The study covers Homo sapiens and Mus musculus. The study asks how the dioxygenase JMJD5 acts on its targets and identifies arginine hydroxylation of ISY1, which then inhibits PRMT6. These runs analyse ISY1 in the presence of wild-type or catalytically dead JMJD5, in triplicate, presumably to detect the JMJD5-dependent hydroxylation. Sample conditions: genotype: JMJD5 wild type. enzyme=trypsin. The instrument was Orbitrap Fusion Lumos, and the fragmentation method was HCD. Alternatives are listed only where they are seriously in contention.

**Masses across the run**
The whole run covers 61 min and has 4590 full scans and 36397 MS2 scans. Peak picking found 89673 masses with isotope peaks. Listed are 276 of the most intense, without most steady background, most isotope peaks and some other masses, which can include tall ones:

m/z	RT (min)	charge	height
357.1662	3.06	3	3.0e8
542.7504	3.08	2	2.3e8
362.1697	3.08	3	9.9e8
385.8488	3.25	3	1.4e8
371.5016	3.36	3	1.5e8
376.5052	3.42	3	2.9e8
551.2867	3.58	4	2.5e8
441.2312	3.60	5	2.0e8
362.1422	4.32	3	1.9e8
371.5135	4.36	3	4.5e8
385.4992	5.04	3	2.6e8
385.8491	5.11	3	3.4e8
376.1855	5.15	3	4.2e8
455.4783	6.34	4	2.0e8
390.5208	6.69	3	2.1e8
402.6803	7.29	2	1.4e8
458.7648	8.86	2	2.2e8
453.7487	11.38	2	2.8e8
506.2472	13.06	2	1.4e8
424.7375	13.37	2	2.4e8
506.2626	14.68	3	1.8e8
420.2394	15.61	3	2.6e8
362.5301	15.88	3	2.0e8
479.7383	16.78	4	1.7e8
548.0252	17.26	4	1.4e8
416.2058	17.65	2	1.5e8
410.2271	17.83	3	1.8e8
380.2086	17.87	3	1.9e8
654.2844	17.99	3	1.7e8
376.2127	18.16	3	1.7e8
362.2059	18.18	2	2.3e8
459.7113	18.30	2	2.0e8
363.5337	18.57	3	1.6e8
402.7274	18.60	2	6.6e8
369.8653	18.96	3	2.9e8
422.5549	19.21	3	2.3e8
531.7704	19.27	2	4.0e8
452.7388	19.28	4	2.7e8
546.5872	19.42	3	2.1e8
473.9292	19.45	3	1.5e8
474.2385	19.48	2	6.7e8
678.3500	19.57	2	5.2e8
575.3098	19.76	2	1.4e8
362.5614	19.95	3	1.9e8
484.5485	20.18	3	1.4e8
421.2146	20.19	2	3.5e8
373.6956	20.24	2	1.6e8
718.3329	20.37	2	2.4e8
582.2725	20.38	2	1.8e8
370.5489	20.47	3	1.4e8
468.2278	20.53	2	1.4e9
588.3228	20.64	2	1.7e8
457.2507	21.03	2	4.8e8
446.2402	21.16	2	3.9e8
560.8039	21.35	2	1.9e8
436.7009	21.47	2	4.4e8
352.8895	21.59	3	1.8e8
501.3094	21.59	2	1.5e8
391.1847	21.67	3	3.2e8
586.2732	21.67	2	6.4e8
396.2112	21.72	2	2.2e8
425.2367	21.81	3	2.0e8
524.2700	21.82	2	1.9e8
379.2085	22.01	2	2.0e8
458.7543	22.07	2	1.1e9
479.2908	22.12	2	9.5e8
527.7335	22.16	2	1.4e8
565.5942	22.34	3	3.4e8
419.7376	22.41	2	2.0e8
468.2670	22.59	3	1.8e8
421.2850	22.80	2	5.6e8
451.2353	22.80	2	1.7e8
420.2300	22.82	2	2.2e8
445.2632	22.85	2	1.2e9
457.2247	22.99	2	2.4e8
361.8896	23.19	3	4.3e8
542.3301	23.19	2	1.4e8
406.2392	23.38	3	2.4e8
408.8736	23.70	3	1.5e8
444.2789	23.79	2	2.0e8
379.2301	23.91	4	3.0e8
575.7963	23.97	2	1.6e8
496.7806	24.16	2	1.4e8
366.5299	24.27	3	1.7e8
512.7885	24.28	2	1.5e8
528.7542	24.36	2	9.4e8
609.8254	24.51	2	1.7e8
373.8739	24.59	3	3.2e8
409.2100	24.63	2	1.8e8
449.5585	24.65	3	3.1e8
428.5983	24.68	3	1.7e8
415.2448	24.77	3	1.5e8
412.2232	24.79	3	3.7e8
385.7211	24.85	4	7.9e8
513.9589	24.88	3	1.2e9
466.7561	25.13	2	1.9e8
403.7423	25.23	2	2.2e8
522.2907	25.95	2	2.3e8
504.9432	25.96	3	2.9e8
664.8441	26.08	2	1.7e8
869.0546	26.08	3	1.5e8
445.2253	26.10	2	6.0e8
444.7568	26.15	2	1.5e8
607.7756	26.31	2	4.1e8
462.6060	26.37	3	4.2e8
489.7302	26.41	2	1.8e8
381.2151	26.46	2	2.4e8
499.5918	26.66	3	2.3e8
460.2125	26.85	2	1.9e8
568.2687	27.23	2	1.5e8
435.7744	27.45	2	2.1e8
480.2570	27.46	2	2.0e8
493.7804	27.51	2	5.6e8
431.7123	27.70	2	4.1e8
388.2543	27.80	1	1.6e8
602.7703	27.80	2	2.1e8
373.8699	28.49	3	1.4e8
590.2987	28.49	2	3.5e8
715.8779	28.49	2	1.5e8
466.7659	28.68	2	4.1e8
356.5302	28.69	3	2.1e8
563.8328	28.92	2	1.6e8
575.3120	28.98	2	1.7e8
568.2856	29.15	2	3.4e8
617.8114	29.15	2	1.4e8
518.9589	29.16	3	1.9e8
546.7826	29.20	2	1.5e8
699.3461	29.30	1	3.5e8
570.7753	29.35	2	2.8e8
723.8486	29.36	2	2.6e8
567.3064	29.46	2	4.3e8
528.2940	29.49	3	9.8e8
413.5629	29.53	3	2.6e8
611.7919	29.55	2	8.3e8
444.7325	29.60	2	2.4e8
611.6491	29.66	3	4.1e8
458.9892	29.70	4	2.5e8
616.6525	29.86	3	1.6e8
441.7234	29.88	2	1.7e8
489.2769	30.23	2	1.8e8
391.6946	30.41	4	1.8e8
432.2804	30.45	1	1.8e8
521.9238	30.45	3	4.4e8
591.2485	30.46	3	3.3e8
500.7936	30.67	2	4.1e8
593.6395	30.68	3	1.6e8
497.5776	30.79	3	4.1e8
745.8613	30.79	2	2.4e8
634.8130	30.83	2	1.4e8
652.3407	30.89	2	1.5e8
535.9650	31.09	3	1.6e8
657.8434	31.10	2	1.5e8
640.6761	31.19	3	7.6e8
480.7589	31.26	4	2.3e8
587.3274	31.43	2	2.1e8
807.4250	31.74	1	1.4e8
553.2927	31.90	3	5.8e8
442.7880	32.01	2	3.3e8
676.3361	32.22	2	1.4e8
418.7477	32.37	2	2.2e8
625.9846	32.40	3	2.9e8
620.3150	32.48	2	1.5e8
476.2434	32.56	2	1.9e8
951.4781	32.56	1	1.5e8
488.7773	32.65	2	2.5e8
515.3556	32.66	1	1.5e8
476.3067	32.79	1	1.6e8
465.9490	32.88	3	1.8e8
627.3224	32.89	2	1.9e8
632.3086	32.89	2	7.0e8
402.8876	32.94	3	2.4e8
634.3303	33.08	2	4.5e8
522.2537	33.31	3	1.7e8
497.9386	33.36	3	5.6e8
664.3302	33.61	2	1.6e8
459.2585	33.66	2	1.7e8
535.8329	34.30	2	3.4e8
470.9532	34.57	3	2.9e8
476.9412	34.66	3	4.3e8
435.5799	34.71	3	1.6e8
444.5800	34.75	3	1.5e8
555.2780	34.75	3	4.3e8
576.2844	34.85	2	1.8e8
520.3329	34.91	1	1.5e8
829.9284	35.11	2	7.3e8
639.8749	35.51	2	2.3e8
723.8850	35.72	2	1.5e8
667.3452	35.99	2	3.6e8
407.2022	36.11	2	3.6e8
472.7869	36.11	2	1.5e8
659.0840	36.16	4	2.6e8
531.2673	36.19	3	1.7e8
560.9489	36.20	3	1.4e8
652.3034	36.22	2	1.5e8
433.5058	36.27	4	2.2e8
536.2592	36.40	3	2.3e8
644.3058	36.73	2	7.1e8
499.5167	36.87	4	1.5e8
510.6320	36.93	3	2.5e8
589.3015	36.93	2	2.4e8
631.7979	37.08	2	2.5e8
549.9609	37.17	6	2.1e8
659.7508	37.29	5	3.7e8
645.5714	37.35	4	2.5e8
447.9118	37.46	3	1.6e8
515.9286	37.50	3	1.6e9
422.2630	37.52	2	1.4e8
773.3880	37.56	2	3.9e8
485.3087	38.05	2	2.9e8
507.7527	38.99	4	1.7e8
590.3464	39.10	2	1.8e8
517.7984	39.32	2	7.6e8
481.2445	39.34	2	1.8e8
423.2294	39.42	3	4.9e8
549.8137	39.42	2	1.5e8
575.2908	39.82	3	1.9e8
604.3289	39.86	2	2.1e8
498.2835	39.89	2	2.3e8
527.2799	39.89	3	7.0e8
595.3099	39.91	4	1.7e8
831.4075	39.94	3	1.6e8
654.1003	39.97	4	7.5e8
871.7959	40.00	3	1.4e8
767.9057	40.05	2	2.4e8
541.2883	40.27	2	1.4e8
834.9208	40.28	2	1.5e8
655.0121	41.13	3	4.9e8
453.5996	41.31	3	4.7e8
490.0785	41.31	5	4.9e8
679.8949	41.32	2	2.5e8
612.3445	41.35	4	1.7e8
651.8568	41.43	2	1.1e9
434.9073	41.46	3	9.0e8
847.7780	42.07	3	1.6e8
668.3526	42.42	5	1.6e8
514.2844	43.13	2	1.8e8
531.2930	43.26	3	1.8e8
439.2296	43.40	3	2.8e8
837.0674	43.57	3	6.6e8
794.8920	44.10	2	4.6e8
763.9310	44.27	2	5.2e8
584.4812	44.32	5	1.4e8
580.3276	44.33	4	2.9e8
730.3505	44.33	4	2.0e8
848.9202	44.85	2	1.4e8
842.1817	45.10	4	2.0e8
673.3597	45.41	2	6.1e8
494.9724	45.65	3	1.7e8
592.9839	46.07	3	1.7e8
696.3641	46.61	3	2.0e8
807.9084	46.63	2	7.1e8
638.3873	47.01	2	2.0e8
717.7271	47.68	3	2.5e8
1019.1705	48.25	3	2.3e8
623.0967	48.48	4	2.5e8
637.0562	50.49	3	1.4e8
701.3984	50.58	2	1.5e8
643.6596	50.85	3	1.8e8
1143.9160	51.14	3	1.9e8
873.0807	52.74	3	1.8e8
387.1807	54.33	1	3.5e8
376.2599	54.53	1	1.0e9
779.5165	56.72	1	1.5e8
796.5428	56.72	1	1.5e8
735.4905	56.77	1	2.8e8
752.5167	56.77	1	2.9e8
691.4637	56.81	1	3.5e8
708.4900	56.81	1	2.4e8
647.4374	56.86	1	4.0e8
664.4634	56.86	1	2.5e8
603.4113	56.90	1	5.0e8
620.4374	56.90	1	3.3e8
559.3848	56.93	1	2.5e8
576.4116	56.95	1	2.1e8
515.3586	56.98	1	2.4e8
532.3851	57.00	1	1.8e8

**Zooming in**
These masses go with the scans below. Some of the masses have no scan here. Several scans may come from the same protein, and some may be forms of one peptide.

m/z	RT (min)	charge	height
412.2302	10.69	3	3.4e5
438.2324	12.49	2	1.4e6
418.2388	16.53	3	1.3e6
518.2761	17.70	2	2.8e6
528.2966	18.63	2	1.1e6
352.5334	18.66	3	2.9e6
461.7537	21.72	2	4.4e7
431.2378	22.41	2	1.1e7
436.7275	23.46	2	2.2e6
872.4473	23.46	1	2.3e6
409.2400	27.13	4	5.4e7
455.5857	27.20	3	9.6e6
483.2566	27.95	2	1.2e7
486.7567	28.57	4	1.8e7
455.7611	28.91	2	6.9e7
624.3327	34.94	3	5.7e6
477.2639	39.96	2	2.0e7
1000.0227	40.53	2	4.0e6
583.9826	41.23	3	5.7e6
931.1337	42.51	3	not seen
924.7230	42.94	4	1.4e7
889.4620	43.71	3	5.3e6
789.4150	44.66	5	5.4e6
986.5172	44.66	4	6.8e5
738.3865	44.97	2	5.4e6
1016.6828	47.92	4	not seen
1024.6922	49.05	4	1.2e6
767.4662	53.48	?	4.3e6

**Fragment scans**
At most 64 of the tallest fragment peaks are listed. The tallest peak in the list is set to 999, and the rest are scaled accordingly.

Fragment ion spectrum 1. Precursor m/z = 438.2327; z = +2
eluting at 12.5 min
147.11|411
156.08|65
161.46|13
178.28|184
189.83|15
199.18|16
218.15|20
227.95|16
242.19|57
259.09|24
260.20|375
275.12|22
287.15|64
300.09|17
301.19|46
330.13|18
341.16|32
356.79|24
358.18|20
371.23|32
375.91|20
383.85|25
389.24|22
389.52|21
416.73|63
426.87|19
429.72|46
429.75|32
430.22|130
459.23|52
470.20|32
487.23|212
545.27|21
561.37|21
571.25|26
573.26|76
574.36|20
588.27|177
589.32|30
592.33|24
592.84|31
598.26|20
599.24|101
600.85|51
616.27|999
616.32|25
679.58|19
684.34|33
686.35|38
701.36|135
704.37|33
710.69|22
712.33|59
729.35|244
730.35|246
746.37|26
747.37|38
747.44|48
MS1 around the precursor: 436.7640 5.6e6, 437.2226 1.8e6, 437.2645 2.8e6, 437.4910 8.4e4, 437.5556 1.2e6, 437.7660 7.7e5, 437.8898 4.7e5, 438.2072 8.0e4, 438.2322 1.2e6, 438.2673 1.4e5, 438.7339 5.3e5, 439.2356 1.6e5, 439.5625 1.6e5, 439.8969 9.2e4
Peak labels: 616.27 b5; 147.11 y1; 260.20 y2; 729.35 b6; 487.23 b4; 588.27 a5; 701.36 a6; 599.24 b5-NH3; 712.33 b6-NH3; 242.19 y2-H2O; 459.23 a4; 429.72 parent-NH3 2+; 341.16 b3-NH3; 371.23 y3-H2O; 470.20 b4-NH3; 259.09 EE internal; 389.24 y3; 598.26 b5-H2O; 358.18 b3
Candidate: SNREEIK
Estimated confidence: 75%

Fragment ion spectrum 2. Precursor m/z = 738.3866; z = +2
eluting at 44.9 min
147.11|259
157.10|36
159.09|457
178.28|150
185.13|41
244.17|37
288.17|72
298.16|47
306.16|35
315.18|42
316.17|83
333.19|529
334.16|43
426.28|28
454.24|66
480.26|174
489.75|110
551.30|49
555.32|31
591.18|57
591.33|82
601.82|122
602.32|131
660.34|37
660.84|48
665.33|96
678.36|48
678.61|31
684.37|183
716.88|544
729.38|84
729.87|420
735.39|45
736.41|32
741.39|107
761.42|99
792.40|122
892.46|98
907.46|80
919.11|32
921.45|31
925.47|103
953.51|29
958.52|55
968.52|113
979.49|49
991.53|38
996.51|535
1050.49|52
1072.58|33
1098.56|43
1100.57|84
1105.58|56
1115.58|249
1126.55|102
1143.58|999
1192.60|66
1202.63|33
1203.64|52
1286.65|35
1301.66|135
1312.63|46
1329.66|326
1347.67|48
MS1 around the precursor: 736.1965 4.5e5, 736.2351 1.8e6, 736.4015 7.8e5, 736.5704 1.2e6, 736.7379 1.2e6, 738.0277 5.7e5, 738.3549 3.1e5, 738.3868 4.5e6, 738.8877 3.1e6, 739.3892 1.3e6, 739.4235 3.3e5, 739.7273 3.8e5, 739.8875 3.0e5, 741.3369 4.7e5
Peak labels: 1143.58 b10; 996.51 b9; 333.19 y2; 159.09 W immonium; 729.87 parent-NH3 2+; 1329.66 b11; 147.11 y1; 1115.58 a10; 684.37 b5; 480.26 y3; 1301.66 y11-H2O; 792.40 y7; 968.52 a9; 489.75 b9-H2O 2+; 741.39 b6; 925.47 b8; 1126.55 b10-NH3; 665.33 b11 2+; 729.38 parent-H2O 2+; 316.17 y2-NH3; 907.46 b8-H2O; 454.24 b8-H2O 2+; 1050.49 y9; 551.30 y4; 979.49 b9-NH3; 660.84 y11 2+ isotope; 1312.63 b11-NH3; 735.39 y6; 334.16 FW internal; 315.18 y2-H2O; 660.34 y11 2+; 157.10 b1; 306.16 FW-CO internal; 921.45 y8; 555.32 b4; 426.28 b3
Candidate: [+43.0058]-ILREEGPSAFWK
Estimated confidence: 85%

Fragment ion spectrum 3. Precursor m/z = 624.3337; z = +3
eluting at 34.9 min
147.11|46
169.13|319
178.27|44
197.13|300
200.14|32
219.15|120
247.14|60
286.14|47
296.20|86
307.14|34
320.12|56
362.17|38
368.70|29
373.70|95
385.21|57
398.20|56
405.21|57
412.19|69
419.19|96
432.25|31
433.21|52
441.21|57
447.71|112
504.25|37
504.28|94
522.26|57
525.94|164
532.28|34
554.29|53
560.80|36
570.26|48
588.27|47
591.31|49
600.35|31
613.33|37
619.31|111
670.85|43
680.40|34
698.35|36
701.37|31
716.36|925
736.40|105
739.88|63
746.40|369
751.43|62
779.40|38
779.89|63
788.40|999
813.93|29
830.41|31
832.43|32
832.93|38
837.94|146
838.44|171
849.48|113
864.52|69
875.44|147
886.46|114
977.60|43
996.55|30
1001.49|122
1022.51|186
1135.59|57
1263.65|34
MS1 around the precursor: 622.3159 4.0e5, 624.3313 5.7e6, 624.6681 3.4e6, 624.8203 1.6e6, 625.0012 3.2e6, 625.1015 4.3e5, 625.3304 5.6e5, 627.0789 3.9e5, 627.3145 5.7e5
Peak labels: 788.40 y13 2+; 746.40 y6; 169.13 a2; 197.13 b2; 1022.51 y8; 838.44 y14 2+ isotope; 525.94 y13 3+; 875.44 y7; 837.94 y14 2+; 886.46 y15 2+; 849.48 b8; 736.40 b7; 373.70 y6 2+; 296.20 b3; 739.88 y12 2+; 779.89 y13-NH3 2+; 1135.59 y9; 441.21 PSQQ internal; 554.29 PSQQL internal; 591.31 b6-NH3; 147.11 y1; 779.40 y13-H2O 2+; 307.14 y2; 1263.65 y10; 996.55 b9
Candidate: VPVPSQQLFEPSRVC[+57.0215]K
Estimated confidence: 99%
Probably co-isolated: VFDGIPPPYDK/2 at m/z 624.32, with 247.14 b2; 362.17 b3; 419.19 b4; 522.26 y4; 532.28 b5; 619.31 y5; 716.36 y6; 1001.49 y9

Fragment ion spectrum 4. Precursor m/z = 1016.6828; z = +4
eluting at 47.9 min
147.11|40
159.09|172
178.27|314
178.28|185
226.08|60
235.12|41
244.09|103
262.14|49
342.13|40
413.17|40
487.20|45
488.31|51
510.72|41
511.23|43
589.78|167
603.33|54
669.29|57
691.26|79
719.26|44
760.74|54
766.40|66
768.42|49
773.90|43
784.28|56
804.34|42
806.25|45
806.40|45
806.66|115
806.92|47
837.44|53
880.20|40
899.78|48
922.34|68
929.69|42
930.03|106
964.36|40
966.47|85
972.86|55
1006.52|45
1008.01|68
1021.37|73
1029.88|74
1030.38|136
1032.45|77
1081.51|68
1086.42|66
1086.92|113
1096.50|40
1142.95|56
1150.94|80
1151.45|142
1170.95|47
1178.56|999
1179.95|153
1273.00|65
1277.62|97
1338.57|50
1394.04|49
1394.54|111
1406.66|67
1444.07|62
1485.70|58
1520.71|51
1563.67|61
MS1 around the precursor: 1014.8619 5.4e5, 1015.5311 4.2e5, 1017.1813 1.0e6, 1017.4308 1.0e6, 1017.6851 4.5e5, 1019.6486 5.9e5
Peak labels: 1178.56 y10; 159.09 W immonium; 589.78 y10 2+; 1151.45 b19 2+ isotope; 1030.38 b17 2+ isotope; 1086.92 b18 2+ isotope; 1394.54 b23 2+ isotope; 930.03 b23 3+ isotope; 244.09 NE internal; 1277.62 y11; 966.47 y8; 1150.94 b19 2+; 691.26 PDEAYD internal; 1029.88 b17 2+; 1021.37 b17-NH3 2+; 1081.51 y9; 922.34 b15 2+; 1406.66 y12; 1086.42 b18 2+; 766.40 y6; 226.08 NE-H2O internal; 972.86 b16 2+; 603.33 y5; 837.44 y7; 488.31 y4; 1520.71 y13; 1394.04 b23 2+; 262.14 y2; 1170.95 b20-NH3 2+; 487.20 EGWN internal; 719.26 b12 2+; 929.69 b23 3+; 147.11 y1; 342.13 PDE internal; 413.17 PDEA internal; 964.36 b16-NH3 2+
Candidate: KGDSNSC[+57.0215]EHC[+57.0215]FDEYNTNLEGWNEVPDEAYDLLDK
Estimated confidence: 90%

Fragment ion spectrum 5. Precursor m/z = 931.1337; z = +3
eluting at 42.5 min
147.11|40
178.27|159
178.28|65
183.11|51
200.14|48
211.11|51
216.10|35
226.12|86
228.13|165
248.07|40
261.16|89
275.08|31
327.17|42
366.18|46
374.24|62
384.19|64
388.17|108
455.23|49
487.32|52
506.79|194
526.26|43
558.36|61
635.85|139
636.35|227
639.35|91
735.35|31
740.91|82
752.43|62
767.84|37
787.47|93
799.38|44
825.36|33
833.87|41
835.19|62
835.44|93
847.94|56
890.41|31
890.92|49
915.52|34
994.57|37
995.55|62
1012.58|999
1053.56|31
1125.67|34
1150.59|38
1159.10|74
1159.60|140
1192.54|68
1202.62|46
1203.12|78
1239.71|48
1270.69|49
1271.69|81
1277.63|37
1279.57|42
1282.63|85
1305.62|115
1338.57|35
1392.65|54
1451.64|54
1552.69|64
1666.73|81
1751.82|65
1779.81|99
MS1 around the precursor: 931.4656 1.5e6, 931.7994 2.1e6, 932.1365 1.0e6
Peak labels: 1012.58 y9; 506.79 y9 2+; 228.13 b2; 1159.60 y20 2+ isotope; 388.17 b3; 1779.81 b15; 787.47 y7; 639.35 PQTQAL internal; 261.16 y2; 226.12 PQ internal; 1282.63 y22 2+; 1666.73 b14; 1203.12 y21 2+ isotope; 1159.10 y20 2+; 1751.82 a15; 1552.69 b13; 374.24 y3; 995.55 y9-NH3; 558.36 y5; 1451.64 b12; 487.32 y4; 211.11 b2-NH3; 455.23 PQTQ internal; 890.92 b15 2+ isotope; 200.14 a2; 1239.71 y11; 1202.62 y21 2+; 526.26 PQTQA internal; 327.17 PQT internal; 833.87 b14 2+; 147.11 y1; 248.07 C[+57.0215]S internal; 1150.59 y20-NH3 2+; 994.57 y9-H2O; 767.84 b13-H2O 2+; 216.10 TN internal; 1338.57 b11; 1125.67 y10; 915.52 y8; 825.36 b14-NH3 2+; 890.41 b15 2+; 275.08 NC[+57.0215] internal
Candidate: LNC[+57.0215]SPDSFRC[+57.0215]TLTNIPQTQALLNK
Estimated confidence: 99%

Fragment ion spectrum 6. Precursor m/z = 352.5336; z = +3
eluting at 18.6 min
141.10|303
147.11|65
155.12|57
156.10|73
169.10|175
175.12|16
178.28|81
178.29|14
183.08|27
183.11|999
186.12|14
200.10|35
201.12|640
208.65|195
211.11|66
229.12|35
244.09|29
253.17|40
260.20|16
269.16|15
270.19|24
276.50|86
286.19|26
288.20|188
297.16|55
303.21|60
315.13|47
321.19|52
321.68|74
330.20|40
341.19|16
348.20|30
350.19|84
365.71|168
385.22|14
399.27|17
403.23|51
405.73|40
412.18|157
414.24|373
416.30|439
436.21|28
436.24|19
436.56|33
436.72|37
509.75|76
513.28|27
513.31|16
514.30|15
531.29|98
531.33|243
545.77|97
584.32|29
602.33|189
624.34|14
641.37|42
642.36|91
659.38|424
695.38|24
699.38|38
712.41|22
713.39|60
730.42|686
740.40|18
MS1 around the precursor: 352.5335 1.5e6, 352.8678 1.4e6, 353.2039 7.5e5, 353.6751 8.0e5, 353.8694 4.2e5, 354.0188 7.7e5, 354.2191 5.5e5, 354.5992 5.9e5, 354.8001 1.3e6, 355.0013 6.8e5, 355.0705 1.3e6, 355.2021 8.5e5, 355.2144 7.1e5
Peak labels: 730.42 y6; 201.12 a2; 416.30 y3; 659.38 y5; 414.24 y7 2+; 141.10 PA-CO internal; 531.33 y4; 208.65 y3 2+; 169.10 PA internal; 365.71 y6 2+; 412.18 PAQD internal; 642.36 y5-NH3; 276.50 y7 3+; 321.68 y5-NH3 2+; 211.11 b2-H2O; 147.11 y1; 303.21 y2; 713.39 y6-NH3; 297.16 PAQ internal; 321.19 y5-H2O 2+; 315.13 AQD internal; 641.37 y5-H2O; 330.20 y5 2+; 405.73 y7-NH3 2+; 229.12 b2; 200.10 AQ internal; 244.09 QD internal; 513.28 QDLR internal; 286.19 y2-NH3; 270.19 LR internal; 712.41 y6-H2O; 399.27 y3-NH3; 513.31 y4-H2O; 514.30 y4-NH3; 385.22 DLR internal
Candidate: EVPAQDLRK
Estimated confidence: 99%

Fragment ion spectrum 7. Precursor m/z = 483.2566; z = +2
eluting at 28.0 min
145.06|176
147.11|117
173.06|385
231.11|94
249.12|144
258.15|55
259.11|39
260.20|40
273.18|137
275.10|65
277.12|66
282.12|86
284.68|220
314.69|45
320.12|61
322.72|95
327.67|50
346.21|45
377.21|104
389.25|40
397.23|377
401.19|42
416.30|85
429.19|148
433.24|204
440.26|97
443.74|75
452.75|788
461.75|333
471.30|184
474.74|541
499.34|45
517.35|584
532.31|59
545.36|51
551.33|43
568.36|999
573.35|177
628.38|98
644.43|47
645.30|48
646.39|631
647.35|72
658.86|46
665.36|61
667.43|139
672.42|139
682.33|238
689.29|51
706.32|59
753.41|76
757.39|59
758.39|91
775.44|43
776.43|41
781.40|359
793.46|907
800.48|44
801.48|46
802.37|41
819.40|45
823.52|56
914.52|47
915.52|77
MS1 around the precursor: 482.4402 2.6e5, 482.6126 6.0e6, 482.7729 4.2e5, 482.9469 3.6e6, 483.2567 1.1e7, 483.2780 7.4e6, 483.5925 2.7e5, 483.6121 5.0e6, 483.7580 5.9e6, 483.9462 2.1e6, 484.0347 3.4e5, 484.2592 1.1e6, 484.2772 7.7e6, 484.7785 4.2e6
Peak labels: 793.46 y6; 646.39 y5; 517.35 y4; 474.74 parent-NH3 2+; 173.06 b1; 397.23 y6 2+; 145.06 a1; 249.12 FE-CO internal; 147.11 y1; 628.38 y5-H2O; 416.30 y3; 277.12 FE internal; 320.12 b2; 706.32 b5; 689.29 b5-NH3; 499.34 y4-H2O; 314.69 y5-H2O 2+; 819.40 b6; 802.37 b6-NH3; 776.43 y6-NH3; 260.20 y2; 259.11 FE-H2O internal
Candidate: [+43.0058]-EFETRLK
Estimated confidence: 90%

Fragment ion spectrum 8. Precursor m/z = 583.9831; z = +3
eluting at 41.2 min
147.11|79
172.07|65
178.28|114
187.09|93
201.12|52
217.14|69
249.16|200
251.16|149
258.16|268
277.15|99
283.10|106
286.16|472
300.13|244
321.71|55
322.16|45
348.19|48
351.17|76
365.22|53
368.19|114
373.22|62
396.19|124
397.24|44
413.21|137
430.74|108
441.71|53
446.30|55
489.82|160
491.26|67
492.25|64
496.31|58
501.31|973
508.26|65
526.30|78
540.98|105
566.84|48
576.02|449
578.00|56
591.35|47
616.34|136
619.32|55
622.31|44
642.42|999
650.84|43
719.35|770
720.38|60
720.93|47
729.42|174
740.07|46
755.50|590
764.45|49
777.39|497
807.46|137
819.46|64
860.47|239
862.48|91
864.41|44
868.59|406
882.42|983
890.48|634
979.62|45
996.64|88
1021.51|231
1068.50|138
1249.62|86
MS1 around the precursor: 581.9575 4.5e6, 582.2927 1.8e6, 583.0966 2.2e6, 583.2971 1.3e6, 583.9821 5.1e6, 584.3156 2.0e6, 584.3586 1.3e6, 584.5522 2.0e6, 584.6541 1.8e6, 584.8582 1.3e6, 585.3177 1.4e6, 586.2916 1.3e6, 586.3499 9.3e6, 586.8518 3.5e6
Peak labels: 501.31 y4; 890.48 b8; 777.39 b7; 860.47 y7; 1021.51 b9; 729.42 y6; 251.16 y4 2+; 616.34 y5; 430.74 y7 2+; 862.48 a8; 1249.62 b11; 147.11 y1; 619.32 b5; 365.22 y6 2+; 348.19 SIF internal
Candidate: DRSIFTGLMIDPRTK
Estimated confidence: 99%
Probably co-isolated: VWYPMTGWK/2 at m/z 584.29, with 286.16 b2; 491.26 y4; 622.31 y5; 719.35 y6; 882.42 y7; 1068.50 y8

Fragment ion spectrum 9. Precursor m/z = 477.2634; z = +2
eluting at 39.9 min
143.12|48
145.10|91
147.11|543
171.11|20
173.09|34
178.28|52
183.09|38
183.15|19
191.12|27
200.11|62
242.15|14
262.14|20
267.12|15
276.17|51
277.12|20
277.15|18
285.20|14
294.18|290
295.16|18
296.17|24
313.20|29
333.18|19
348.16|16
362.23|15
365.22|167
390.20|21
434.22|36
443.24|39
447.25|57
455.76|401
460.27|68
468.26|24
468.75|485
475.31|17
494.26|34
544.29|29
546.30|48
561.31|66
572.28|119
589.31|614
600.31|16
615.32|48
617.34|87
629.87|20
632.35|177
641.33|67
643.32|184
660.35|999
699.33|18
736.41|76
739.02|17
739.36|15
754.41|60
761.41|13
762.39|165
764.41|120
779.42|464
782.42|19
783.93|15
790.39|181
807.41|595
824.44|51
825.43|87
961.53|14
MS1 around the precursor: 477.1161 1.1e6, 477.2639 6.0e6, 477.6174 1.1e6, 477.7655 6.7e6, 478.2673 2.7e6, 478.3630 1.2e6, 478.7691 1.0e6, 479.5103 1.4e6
Peak labels: 660.35 b5; 589.31 b4; 807.41 b6; 147.11 y1; 468.75 parent-NH3 2+; 779.42 a6; 294.18 y2; 643.32 b5-NH3; 790.39 b6-NH3; 632.35 a5; 365.22 y3; 572.28 b4-NH3; 460.27 b3; 641.33 y5; 561.31 a4; 200.11 b1; 754.41 y6; 276.17 y2-H2O; 443.24 b3-NH3; 494.26 y4; 313.20 b2; 468.26 parent-H2O 2+; 296.17 b2-NH3; 390.20 IFE internal; 277.12 FE internal; 277.15 y2-NH3; 295.16 b4 2+; 348.16 FEA internal; 285.20 a2
Candidate: [+43.0058]-RIFEAFK
Estimated confidence: 90%

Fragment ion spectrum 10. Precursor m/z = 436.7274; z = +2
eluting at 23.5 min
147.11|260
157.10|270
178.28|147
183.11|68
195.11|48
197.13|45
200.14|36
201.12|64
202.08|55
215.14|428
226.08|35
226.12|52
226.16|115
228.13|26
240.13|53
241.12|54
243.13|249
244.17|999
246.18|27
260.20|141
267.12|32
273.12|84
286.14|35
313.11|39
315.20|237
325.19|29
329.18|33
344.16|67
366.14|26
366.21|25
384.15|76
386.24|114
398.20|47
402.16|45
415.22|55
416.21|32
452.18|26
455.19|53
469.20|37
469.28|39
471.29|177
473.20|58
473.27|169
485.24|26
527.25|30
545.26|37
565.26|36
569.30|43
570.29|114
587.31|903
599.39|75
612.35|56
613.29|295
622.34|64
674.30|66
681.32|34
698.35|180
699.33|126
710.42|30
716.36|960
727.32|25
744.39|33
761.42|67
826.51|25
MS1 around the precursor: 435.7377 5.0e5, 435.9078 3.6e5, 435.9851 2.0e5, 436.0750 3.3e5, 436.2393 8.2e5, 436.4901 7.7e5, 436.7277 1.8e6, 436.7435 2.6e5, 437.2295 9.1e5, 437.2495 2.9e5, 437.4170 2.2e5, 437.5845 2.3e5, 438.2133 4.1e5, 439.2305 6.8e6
Peak labels: 244.17 y2; 716.36 y7; 587.31 y6; 157.10 b1; 147.11 y1; 315.20 y3; 698.35 y7-H2O; 473.27 y5; 699.33 y7-NH3; 226.16 y2-H2O; 570.29 y6-NH3; 386.24 y4; 273.12 NSA internal; 344.16 NSAA internal; 202.08 NS internal; 240.13 AAP internal; 402.16 ENSA internal; 569.30 y6-H2O; 469.20 b4-H2O; 286.14 b2; 228.13 y5-H2O 2+
Candidate: [+43.0058]-LENSAAPK
Estimated confidence: 85%

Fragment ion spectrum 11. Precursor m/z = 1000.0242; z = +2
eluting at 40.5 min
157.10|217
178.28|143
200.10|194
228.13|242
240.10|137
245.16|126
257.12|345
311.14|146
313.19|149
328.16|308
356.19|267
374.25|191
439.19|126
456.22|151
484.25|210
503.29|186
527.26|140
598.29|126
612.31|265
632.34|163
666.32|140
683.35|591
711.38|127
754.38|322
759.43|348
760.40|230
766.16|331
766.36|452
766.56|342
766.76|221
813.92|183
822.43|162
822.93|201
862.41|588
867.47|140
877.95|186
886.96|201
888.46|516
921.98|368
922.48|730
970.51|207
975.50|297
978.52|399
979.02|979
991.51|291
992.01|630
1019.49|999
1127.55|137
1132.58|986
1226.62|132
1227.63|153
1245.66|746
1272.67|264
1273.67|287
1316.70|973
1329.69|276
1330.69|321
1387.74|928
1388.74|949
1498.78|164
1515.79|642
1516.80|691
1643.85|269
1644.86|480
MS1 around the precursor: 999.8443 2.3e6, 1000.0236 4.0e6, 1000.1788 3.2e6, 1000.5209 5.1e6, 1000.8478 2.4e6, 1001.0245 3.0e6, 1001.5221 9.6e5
Peak labels: 1019.49 y8; 1132.58 y9; 1316.70 y11; 1388.74 y12 isotope; 1387.74 y12; 1245.66 y10; 922.48 y16 2+ isotope; 1516.80 y13 isotope; 1515.79 y13; 992.01 parent-NH3 2+ isotope; 683.35 b6; 888.46 y7; 1644.86 y14 isotope; 921.98 y16 2+; 257.12 QQ internal; 754.38 b7; 328.16 AQQ internal; 991.51 parent-NH3 2+; 1643.85 y14; 356.19 b3; 612.31 b5; 228.13 b2; 760.40 y6; 157.10 b1; 484.25 b4; 822.93 y14 2+ isotope; 200.10 AQ internal; 374.25 y3; 503.29 y4; 877.95 y15-NH3 2+; 813.92 y14-NH3 2+; 1498.78 y13-NH3; 632.34 y5; 822.43 y14 2+; 456.22 AQQQ internal; 666.32 b6-NH3; 867.47 b8
Candidate: [+43.0058]-LAQQQAALLMQQEERAK
Estimated confidence: 80%

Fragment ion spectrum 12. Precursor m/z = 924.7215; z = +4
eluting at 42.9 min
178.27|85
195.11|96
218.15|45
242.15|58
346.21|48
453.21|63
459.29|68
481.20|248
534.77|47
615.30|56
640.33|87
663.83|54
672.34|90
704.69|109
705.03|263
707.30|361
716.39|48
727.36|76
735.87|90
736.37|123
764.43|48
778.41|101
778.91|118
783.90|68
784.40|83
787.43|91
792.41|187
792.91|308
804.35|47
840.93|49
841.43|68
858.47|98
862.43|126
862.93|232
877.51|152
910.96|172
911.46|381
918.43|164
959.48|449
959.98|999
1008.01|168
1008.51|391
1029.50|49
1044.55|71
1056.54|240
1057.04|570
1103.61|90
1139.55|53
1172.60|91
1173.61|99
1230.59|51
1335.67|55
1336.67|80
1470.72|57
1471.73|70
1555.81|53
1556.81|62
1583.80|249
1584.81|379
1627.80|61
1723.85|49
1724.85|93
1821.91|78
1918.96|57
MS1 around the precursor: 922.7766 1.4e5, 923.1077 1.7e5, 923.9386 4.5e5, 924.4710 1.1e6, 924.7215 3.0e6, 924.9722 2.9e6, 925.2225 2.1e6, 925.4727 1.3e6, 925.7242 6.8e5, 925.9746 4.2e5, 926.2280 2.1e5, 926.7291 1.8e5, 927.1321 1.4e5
Peak labels: 959.98 y18 2+ isotope; 1057.04 y20 2+ isotope; 959.48 y18 2+; 1008.51 y19 2+ isotope; 1584.81 b14; 792.91 b14 2+; 705.03 y20 3+ isotope; 1056.54 y20 2+; 862.93 y16 2+ isotope; 910.96 y17 2+; 1008.01 y19 2+; 862.43 y16 2+; 736.37 b13 2+; 704.69 y20 3+; 1173.61 y11 isotope; 858.47 y8; 1724.85 y16 isotope; 787.43 y7; 1172.60 y11; 672.34 b12 2+; 784.40 b14-NH3 2+; 1336.67 y12 isotope; 727.36 b13-H2O 2+; 1044.55 y9; 1471.73 b13; 459.29 y4; 841.43 b15 2+; 783.90 b14-H2O 2+; 1556.81 a14; 1335.67 y12; 1230.59 b11; 1723.85 y16; 716.39 y6; 346.21 y3; 218.15 y2
Candidate: [+43.0058]-ATEHPEPPKAELQLPPPPPPGHYGAWAAQELQAK
Estimated confidence: 45%

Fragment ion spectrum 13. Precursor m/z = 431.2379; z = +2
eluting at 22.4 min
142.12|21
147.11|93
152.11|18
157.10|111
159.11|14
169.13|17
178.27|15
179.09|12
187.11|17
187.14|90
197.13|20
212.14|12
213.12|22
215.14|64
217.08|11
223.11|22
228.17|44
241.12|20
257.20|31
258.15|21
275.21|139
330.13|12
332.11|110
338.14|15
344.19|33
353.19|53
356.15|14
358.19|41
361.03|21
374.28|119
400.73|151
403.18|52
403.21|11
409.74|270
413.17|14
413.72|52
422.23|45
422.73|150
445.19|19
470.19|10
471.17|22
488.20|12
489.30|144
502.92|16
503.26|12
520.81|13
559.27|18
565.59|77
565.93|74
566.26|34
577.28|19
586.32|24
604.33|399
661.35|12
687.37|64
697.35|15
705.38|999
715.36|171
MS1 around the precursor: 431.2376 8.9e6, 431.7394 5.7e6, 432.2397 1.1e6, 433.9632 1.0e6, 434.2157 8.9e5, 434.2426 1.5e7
Peak labels: 705.38 y6; 604.33 y5; 715.36 b6; 422.73 parent-NH3 2+; 489.30 y4; 275.21 y2; 374.28 y3; 157.10 b1; 332.11 TDD internal; 147.11 y1; 687.37 y6-H2O; 353.19 y6 2+; 422.23 parent-H2O 2+; 228.17 VK internal; 358.19 b6 2+; 344.19 y6-H2O 2+; 257.20 y2-H2O; 586.32 y5-H2O; 258.15 b2; 697.35 b6-H2O; 488.20 b4; 330.13 DDV internal; 217.08 TD internal; 470.19 b4-H2O
Candidate: [+43.0058]-LTDDVKK
Estimated confidence: 35%

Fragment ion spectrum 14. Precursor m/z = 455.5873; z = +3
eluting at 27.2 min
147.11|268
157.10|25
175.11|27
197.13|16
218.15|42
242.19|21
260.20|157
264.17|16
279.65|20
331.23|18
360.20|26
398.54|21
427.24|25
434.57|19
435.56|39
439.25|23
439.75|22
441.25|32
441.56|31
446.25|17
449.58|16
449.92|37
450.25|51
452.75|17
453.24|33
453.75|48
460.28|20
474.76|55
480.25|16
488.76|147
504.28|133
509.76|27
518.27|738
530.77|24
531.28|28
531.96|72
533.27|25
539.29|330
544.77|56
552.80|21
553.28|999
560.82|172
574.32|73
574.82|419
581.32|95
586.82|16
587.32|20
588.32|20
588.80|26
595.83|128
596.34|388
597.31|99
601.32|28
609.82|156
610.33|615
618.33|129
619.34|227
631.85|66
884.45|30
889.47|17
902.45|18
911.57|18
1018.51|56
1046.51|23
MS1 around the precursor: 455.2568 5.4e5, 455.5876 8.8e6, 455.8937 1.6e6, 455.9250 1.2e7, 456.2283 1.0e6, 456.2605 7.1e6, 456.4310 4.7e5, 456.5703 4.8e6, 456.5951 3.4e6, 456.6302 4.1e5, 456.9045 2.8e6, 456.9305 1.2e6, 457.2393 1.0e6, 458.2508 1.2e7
Peak labels: 553.28 b9 2+; 147.11 y1; 260.20 y2; 609.82 b10 2+; 488.76 b8 2+; 595.83 y10-H2O 2+; 544.77 b9-NH3 2+; 453.24 b7 2+; 242.19 y2-H2O; 460.28 y4; 279.65 b4 2+; 480.25 b8-NH3 2+; 449.58 parent-H2O 3+
Candidate: RMNRFTVAELK
Estimated confidence: 95%

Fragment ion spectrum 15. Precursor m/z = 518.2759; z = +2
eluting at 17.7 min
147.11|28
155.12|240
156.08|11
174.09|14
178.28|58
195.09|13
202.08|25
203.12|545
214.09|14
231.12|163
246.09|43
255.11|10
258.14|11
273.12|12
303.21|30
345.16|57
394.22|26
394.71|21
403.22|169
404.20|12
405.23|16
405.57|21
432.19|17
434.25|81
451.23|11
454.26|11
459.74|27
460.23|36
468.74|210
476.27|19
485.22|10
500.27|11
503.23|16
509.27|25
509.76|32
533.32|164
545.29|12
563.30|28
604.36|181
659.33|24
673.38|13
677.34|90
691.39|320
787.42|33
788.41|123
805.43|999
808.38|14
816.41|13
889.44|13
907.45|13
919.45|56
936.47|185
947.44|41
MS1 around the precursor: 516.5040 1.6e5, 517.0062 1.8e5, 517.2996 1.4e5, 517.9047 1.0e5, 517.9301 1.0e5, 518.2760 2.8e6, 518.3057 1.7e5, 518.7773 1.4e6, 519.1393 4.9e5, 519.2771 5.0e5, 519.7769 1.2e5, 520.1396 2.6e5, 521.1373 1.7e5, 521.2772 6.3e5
Peak labels: 805.43 y7; 203.12 a2; 691.39 y6; 468.74 y8 2+; 936.47 y8; 604.36 y5; 403.22 y7 2+; 533.32 y4; 231.12 b2; 788.41 y7-NH3; 434.25 y3; 345.16 b3; 919.45 y8-NH3; 246.09 MN internal; 460.23 y8-NH3 2+; 787.42 y7-H2O; 509.76 parent-NH3 2+; 303.21 y2; 147.11 y1; 459.74 y8-H2O 2+; 394.22 y7-H2O 2+; 202.08 NS internal; 509.27 parent-H2O 2+; 394.71 y7-NH3 2+; 432.19 b4; 503.23 b5; 174.09 NS-CO internal; 889.44 b8; 673.38 y6-H2O; 404.20 a4; 273.12 NSA internal; 258.14 SAV internal; 485.22 b5-H2O; 255.11 NSA-H2O internal
Candidate: VMNSAVMRK
Estimated confidence: 99%

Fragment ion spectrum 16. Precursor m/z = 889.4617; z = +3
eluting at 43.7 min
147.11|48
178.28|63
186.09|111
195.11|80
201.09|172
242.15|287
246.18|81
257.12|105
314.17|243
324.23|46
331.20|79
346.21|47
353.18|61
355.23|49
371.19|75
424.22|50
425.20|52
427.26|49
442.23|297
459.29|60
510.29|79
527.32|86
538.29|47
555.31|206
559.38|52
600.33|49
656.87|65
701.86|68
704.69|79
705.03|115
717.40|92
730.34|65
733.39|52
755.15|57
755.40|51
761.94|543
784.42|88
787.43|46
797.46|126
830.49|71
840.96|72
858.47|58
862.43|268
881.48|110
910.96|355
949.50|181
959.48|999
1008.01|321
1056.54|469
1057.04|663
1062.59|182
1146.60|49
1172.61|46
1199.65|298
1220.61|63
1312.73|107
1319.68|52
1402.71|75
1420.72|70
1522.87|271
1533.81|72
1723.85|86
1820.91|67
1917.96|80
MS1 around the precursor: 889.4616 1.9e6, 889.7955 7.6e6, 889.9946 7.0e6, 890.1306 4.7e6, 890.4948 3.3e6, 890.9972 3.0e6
Peak labels: 959.48 y18 2+; 1057.04 y20 2+ isotope; 1056.54 y20 2+; 910.96 y17 2+; 1008.01 y19 2+; 442.23 b4; 242.15 LQ internal; 862.43 y16 2+; 314.17 b3; 555.31 b5; 201.09 b2; 527.32 a5; 1723.85 y16; 1917.96 y18; 195.11 PP internal; 371.19 ELQ internal; 1820.91 y17; 353.18 ELQ-H2O internal; 459.29 y4; 858.47 y8; 425.20 b4-NH3; 424.22 b4-H2O; 355.23 LQL internal; 147.11 y1; 538.29 b5-NH3; 346.21 y3; 787.43 y7; 1172.61 y11
Candidate: AELQLPPPPPPGHYGAWAAQELQAK
Estimated confidence: 99%

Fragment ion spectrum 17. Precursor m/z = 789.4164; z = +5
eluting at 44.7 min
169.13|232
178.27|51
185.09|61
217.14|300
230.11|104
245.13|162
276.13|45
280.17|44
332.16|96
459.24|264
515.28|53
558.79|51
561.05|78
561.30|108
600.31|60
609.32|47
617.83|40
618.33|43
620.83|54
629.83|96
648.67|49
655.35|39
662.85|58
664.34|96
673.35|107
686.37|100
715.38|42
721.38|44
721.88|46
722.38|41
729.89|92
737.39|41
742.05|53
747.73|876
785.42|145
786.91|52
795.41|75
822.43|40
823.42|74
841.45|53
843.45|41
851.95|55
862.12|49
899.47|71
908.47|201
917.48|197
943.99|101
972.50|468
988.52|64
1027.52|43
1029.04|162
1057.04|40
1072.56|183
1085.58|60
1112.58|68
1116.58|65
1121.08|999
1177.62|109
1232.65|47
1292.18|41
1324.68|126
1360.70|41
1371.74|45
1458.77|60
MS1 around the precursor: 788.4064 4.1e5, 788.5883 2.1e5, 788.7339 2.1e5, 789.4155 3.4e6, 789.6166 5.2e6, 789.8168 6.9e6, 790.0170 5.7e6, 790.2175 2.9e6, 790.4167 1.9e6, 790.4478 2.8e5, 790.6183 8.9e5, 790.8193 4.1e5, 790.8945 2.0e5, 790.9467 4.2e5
Peak labels: 1121.08 y21 2+; 747.73 y21 3+; 972.50 y18 2+; 217.14 a2; 459.24 y8 2+; 908.47 y16 2+; 917.48 y8; 1072.56 y20 2+; 245.13 b2; 1029.04 b20 2+; 785.42 y22 3+; 1177.62 y22 2+; 561.30 y5-NH3; 230.11 QT internal; 943.99 b18 2+; 686.37 y19 3+; 332.16 b3; 795.41 b15 2+; 823.42 y14 2+; 899.47 b9; 1112.58 y21-NH3 2+; 185.09 SP internal; 1085.58 b11; 851.95 b16 2+; 648.67 y18 3+; 1232.65 b12; 276.13 FQ internal; 715.38 y20 3+; 1292.18 y24 2+; 1360.70 b13; 722.38 b14-H2O 2+
Candidate: LMSPTGGRVSVFQTQLPSLGAGLLQSREDPNQRSSTK
Estimated confidence: 90%

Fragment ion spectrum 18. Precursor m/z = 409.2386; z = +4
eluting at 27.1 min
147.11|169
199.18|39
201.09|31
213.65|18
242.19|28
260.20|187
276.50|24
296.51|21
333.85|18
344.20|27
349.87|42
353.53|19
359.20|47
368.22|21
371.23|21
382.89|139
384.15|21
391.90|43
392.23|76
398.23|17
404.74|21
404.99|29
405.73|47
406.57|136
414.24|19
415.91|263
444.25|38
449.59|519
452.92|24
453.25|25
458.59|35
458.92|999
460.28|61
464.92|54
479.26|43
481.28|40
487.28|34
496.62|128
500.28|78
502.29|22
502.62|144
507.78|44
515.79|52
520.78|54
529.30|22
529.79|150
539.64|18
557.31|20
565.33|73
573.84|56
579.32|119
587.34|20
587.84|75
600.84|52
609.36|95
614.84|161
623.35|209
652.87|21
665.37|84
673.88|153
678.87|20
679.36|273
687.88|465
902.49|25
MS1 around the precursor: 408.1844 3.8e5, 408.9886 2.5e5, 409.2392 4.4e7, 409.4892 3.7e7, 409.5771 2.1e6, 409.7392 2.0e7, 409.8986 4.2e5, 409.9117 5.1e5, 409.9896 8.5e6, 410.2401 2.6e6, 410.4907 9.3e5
Compared with scan 14, the neutral mass is about 269.19 Da heavier. The peaks in common include scan 14's y1, y2 and y4. Moved by the same mass, divided by the ion's charge: that scan's b4 2+ to 414.24 (b6 2+ here), b7 2+ to 587.84 (b9 2+ here), b8 2+ to 623.35 (b10 2+ here), b9 2+ to 687.88 (b11 2+ here).
Peak labels: 458.92 b11 3+; 687.88 b11 2+; 679.36 b11-NH3 2+; 415.91 b10 3+; 623.35 b10 2+; 260.20 y2; 147.11 y1; 614.84 b10-NH3 2+; 673.88 y11-H2O 2+; 529.79 b8-NH3 2+; 496.62 b12 3+; 579.32 b9-NH3 2+; 392.23 b9 3+; 587.84 b9 2+; 460.28 y4; 405.73 b6-NH3 2+; 359.20 b8 3+; 479.26 b7-NH3 2+; 444.25 RRM internal; 201.09 AE internal; 404.99 parent-NH3 4+; 242.19 y2-H2O; 276.50 b6 3+; 529.30 b8-H2O 2+; 404.74 parent-H2O 4+; 371.23 y3-H2O; 678.87 b11-H2O 2+; 414.24 b6 2+; 213.65 b3 2+
Candidate: LRRMNRFTVAELK
Estimated confidence: 99%

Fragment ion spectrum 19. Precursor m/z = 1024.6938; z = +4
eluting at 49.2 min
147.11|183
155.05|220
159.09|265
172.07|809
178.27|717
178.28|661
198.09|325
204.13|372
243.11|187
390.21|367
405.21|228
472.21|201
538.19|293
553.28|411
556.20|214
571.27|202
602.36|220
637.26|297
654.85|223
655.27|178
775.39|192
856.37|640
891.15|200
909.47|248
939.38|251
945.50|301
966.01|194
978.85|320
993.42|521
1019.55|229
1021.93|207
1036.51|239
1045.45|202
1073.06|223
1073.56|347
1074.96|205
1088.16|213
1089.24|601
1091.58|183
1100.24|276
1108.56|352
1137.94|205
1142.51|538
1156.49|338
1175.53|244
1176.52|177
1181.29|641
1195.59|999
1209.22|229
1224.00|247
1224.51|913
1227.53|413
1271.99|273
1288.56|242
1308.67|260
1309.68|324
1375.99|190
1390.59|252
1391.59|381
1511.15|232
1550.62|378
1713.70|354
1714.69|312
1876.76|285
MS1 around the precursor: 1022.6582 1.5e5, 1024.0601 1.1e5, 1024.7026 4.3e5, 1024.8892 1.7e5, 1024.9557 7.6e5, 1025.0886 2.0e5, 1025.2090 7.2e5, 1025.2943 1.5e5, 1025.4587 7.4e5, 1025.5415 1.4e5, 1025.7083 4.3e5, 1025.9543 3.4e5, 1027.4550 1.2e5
Peak labels: nothing assigned
Candidate: unidentified

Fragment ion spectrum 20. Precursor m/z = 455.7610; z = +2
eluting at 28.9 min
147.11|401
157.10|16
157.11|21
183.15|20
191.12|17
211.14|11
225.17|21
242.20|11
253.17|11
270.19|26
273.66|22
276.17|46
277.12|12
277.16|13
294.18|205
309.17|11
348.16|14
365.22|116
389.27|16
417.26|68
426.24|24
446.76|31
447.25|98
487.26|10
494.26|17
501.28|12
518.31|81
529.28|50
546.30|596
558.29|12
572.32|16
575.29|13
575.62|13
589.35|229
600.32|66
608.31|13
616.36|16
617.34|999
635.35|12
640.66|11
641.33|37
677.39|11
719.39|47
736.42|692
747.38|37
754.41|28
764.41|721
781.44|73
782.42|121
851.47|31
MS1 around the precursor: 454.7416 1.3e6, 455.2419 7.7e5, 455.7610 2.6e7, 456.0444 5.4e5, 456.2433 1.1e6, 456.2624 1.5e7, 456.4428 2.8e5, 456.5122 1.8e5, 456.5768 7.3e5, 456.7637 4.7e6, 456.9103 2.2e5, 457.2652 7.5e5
Compared with scan 9, the neutral mass is about 43.00 Da lighter. The peaks in common include scan 9's y1, y2, y3, y4, y5 and y6. Shifted by that mass, divided by the ion's charge: that scan's b2 to 270.19, b3 to 417.26, b4 to 546.30, b4 2+ to 273.66, b5 to 617.34.
Peak labels: 617.34 b5; 764.41 b6; 736.42 a6; 546.30 b4; 147.11 y1; 589.35 a5; 294.18 y2; 365.22 y3; 447.25 parent-NH3 2+; 518.31 a4; 417.26 b3; 600.32 b5-NH3; 529.28 b4-NH3; 276.17 y2-H2O; 747.38 b6-NH3; 641.33 y5; 446.76 parent-H2O 2+; 754.41 y6; 270.19 b2; 273.66 b4 2+; 494.26 y4; 389.27 a3; 348.16 FEA internal; 277.16 y2-NH3; 277.12 FE internal; 242.20 a2; 309.17 b5 2+; 253.17 b2-NH3
Candidate: RIFEAFK
Estimated confidence: 99%

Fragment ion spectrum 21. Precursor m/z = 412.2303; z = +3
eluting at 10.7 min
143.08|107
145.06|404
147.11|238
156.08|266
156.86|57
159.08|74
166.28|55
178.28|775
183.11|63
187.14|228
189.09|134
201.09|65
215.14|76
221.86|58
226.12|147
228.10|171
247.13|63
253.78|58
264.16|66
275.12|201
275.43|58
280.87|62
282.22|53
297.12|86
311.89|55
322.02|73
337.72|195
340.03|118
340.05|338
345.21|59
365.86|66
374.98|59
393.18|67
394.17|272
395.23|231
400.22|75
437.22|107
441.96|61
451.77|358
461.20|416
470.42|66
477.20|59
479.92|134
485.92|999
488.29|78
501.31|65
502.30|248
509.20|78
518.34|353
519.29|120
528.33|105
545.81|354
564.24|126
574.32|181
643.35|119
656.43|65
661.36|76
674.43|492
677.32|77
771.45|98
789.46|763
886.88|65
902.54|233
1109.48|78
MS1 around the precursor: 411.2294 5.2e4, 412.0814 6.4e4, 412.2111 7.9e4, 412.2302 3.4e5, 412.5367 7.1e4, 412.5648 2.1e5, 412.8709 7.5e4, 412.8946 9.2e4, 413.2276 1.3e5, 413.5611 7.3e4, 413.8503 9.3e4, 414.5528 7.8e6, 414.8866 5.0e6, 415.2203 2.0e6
Peak labels: 789.46 y7; 674.43 y6; 145.06 b2; 451.77 y8 2+; 545.81 y10 2+; 518.34 y4; 502.30 y9 2+; 147.11 y1; 902.54 y8; 395.23 y7 2+; 337.72 y6 2+; 574.32 y11 2+; 771.45 y7-H2O; 501.31 y4-NH3; 656.43 y6-H2O
Candidate: SGSTLDGVSRKK
Estimated confidence: 99%

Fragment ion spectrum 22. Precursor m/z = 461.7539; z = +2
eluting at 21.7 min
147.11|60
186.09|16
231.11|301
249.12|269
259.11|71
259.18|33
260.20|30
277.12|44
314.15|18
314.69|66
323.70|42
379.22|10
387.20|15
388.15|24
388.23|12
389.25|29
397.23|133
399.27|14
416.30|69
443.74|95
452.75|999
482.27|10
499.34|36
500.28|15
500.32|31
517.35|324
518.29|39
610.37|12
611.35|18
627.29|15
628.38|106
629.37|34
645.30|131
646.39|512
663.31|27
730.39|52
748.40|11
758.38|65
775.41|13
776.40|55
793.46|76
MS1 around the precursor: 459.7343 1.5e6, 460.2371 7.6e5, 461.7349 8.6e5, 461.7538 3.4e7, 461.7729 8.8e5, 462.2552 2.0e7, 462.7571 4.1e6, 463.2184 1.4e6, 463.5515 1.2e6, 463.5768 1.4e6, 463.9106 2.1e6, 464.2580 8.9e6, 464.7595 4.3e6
Against scan 7, this peptide measures about 43.01 Da lighter. Recurring here: scan 7's y1, y2, y3, y4, y5, y6 and y6 2+. Shifted by that mass: that scan's b2 to 277.12, b5 to 663.31, b6 to 776.40.
Peak labels: 452.75 parent-H2O 2+; 646.39 y5; 517.35 y4; 249.12 a2; 397.23 y6 2+; 645.30 b5-H2O; 628.38 y5-H2O; 793.46 y6; 259.11 b2-H2O; 416.30 y3; 314.69 y5-H2O 2+; 758.38 b6-H2O; 147.11 y1; 776.40 b6; 277.12 b2; 323.70 y5 2+; 499.34 y4-H2O; 629.37 y5-NH3; 259.18 y4 2+; 500.32 y4-NH3; 260.20 y2; 663.31 b5; 388.15 b3-H2O; 500.28 ETRL internal; 387.20 ETR internal; 399.27 y3-NH3; 388.23 y6-H2O 2+; 748.40 a6
Candidate: EFETRLK
Estimated confidence: 99%

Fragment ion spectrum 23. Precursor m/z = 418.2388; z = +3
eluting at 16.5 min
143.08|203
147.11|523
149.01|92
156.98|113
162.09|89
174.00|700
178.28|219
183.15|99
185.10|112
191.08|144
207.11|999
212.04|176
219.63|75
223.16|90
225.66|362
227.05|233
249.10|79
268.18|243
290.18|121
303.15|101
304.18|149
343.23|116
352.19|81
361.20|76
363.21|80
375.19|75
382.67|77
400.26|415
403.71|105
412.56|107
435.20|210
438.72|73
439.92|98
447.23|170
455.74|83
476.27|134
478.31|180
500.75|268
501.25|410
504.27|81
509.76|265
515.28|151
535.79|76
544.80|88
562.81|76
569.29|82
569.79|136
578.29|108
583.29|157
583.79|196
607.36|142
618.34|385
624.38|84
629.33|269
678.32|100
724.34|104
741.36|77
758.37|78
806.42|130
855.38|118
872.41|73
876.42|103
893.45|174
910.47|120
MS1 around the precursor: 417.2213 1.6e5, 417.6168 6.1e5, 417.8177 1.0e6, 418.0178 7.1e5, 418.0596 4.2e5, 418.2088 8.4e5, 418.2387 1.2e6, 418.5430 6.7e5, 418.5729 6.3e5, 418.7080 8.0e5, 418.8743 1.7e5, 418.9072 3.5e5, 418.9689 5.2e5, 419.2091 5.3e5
Peak labels: 147.11 y1; 400.26 y4; 629.33 y6; 268.18 b2-NH3; 478.31 b4-NH3; 893.45 b8-NH3; 447.23 b8-NH3 2+; 515.28 y5; 304.18 b5-NH3 2+; 607.36 b5-NH3; 910.47 b8; 343.23 y3; 412.56 parent-NH3 3+; 544.80 b10-H2O 2+; 624.38 b5; 455.74 b8 2+; 504.27 b9 2+; 758.37 y7; 562.81 y10 2+; 361.20 b6-NH3 2+
Candidate: KRPLENDGPVK
Estimated confidence: 99%

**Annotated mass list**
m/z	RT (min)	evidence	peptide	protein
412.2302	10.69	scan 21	SGSTLDGVSRKK	SLC4A1AP
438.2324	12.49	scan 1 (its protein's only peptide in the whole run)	SNREEIK (uncertain)	Hif1an, if the peptide is right (rests on one peptide)
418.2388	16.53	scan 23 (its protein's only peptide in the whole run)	KRPLENDGPVK	MSH3 (rests on one peptide)
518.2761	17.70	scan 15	VMNSAVMRK	CDC7
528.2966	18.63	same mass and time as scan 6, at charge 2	EVPAQDLRK	CDC7
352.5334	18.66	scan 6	EVPAQDLRK	CDC7
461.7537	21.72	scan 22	EFETRLK	SF3B2
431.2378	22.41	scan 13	[+43.0058]-LTDDVKK (only a guess)	SF3B2, if the peptide is right
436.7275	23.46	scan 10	[+43.0058]-LENSAAPK	SF3B2
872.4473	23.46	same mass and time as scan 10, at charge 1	[+43.0058]-LENSAAPK	SF3B2
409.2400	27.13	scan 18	LRRMNRFTVAELK	SF3B2
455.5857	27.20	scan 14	RMNRFTVAELK	SF3B2
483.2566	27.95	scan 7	[+43.0058]-EFETRLK	SF3B2
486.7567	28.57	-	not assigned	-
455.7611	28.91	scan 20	RIFEAFK	SF3B2
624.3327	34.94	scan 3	VPVPSQQLFEPSRVC[+57.0215]K	MTMR3
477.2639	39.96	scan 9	[+43.0058]-RIFEAFK	SF3B2
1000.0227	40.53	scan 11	[+43.0058]-LAQQQAALLMQQEERAK (uncertain)	SF3B2, if the peptide is right
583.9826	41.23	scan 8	DRSIFTGLMIDPRTK	WDR75
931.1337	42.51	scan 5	LNC[+57.0215]SPDSFRC[+57.0215]TLTNIPQTQALLNK	SEC24B
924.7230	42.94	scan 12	[+43.0058]-ATEHPEPPKAELQLPPPPPPGHYGAWAAQELQAK (only a guess)	SF3B2, if the peptide is right
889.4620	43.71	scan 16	AELQLPPPPPPGHYGAWAAQELQAK	SF3B2
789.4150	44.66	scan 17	LMSPTGGRVSVFQTQLPSLGAGLLQSREDPNQRSSTK	SEC24B
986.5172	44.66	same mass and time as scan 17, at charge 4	LMSPTGGRVSVFQTQLPSLGAGLLQSREDPNQRSSTK	SEC24B
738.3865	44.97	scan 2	[+43.0058]-ILREEGPSAFWK	SLC25A12
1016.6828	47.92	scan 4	KGDSNSC[+57.0215]EHC[+57.0215]FDEYNTNLEGWNEVPDEAYDLLDK	CDC7
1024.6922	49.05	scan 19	not assigned	-
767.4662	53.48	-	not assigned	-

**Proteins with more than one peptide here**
- Scans 4, 6 and 15: 3 peptides of Cell division cycle 7-related protein kinase (CDC7, O00311). These scans cover residues 332-340, 452-460 and 515-548 of its 574 residues.
- Scans 5 and 17: 2 peptides of Protein transport protein Sec24B (SEC24B, O95487). These scans cover residues 553-576 and 800-836 of its 1268 residues.
- Scans 7, 9, 10, 14, 16, 18, 20 and 22: 6 peptides of Splicing factor 3B subunit 2 (SF3B2, Q13435). These scans cover residues 11-35, 388-394, 413-420, 454-466 and 596-602 of its 895 residues. Scans 11, 12 and 13 may belong here too.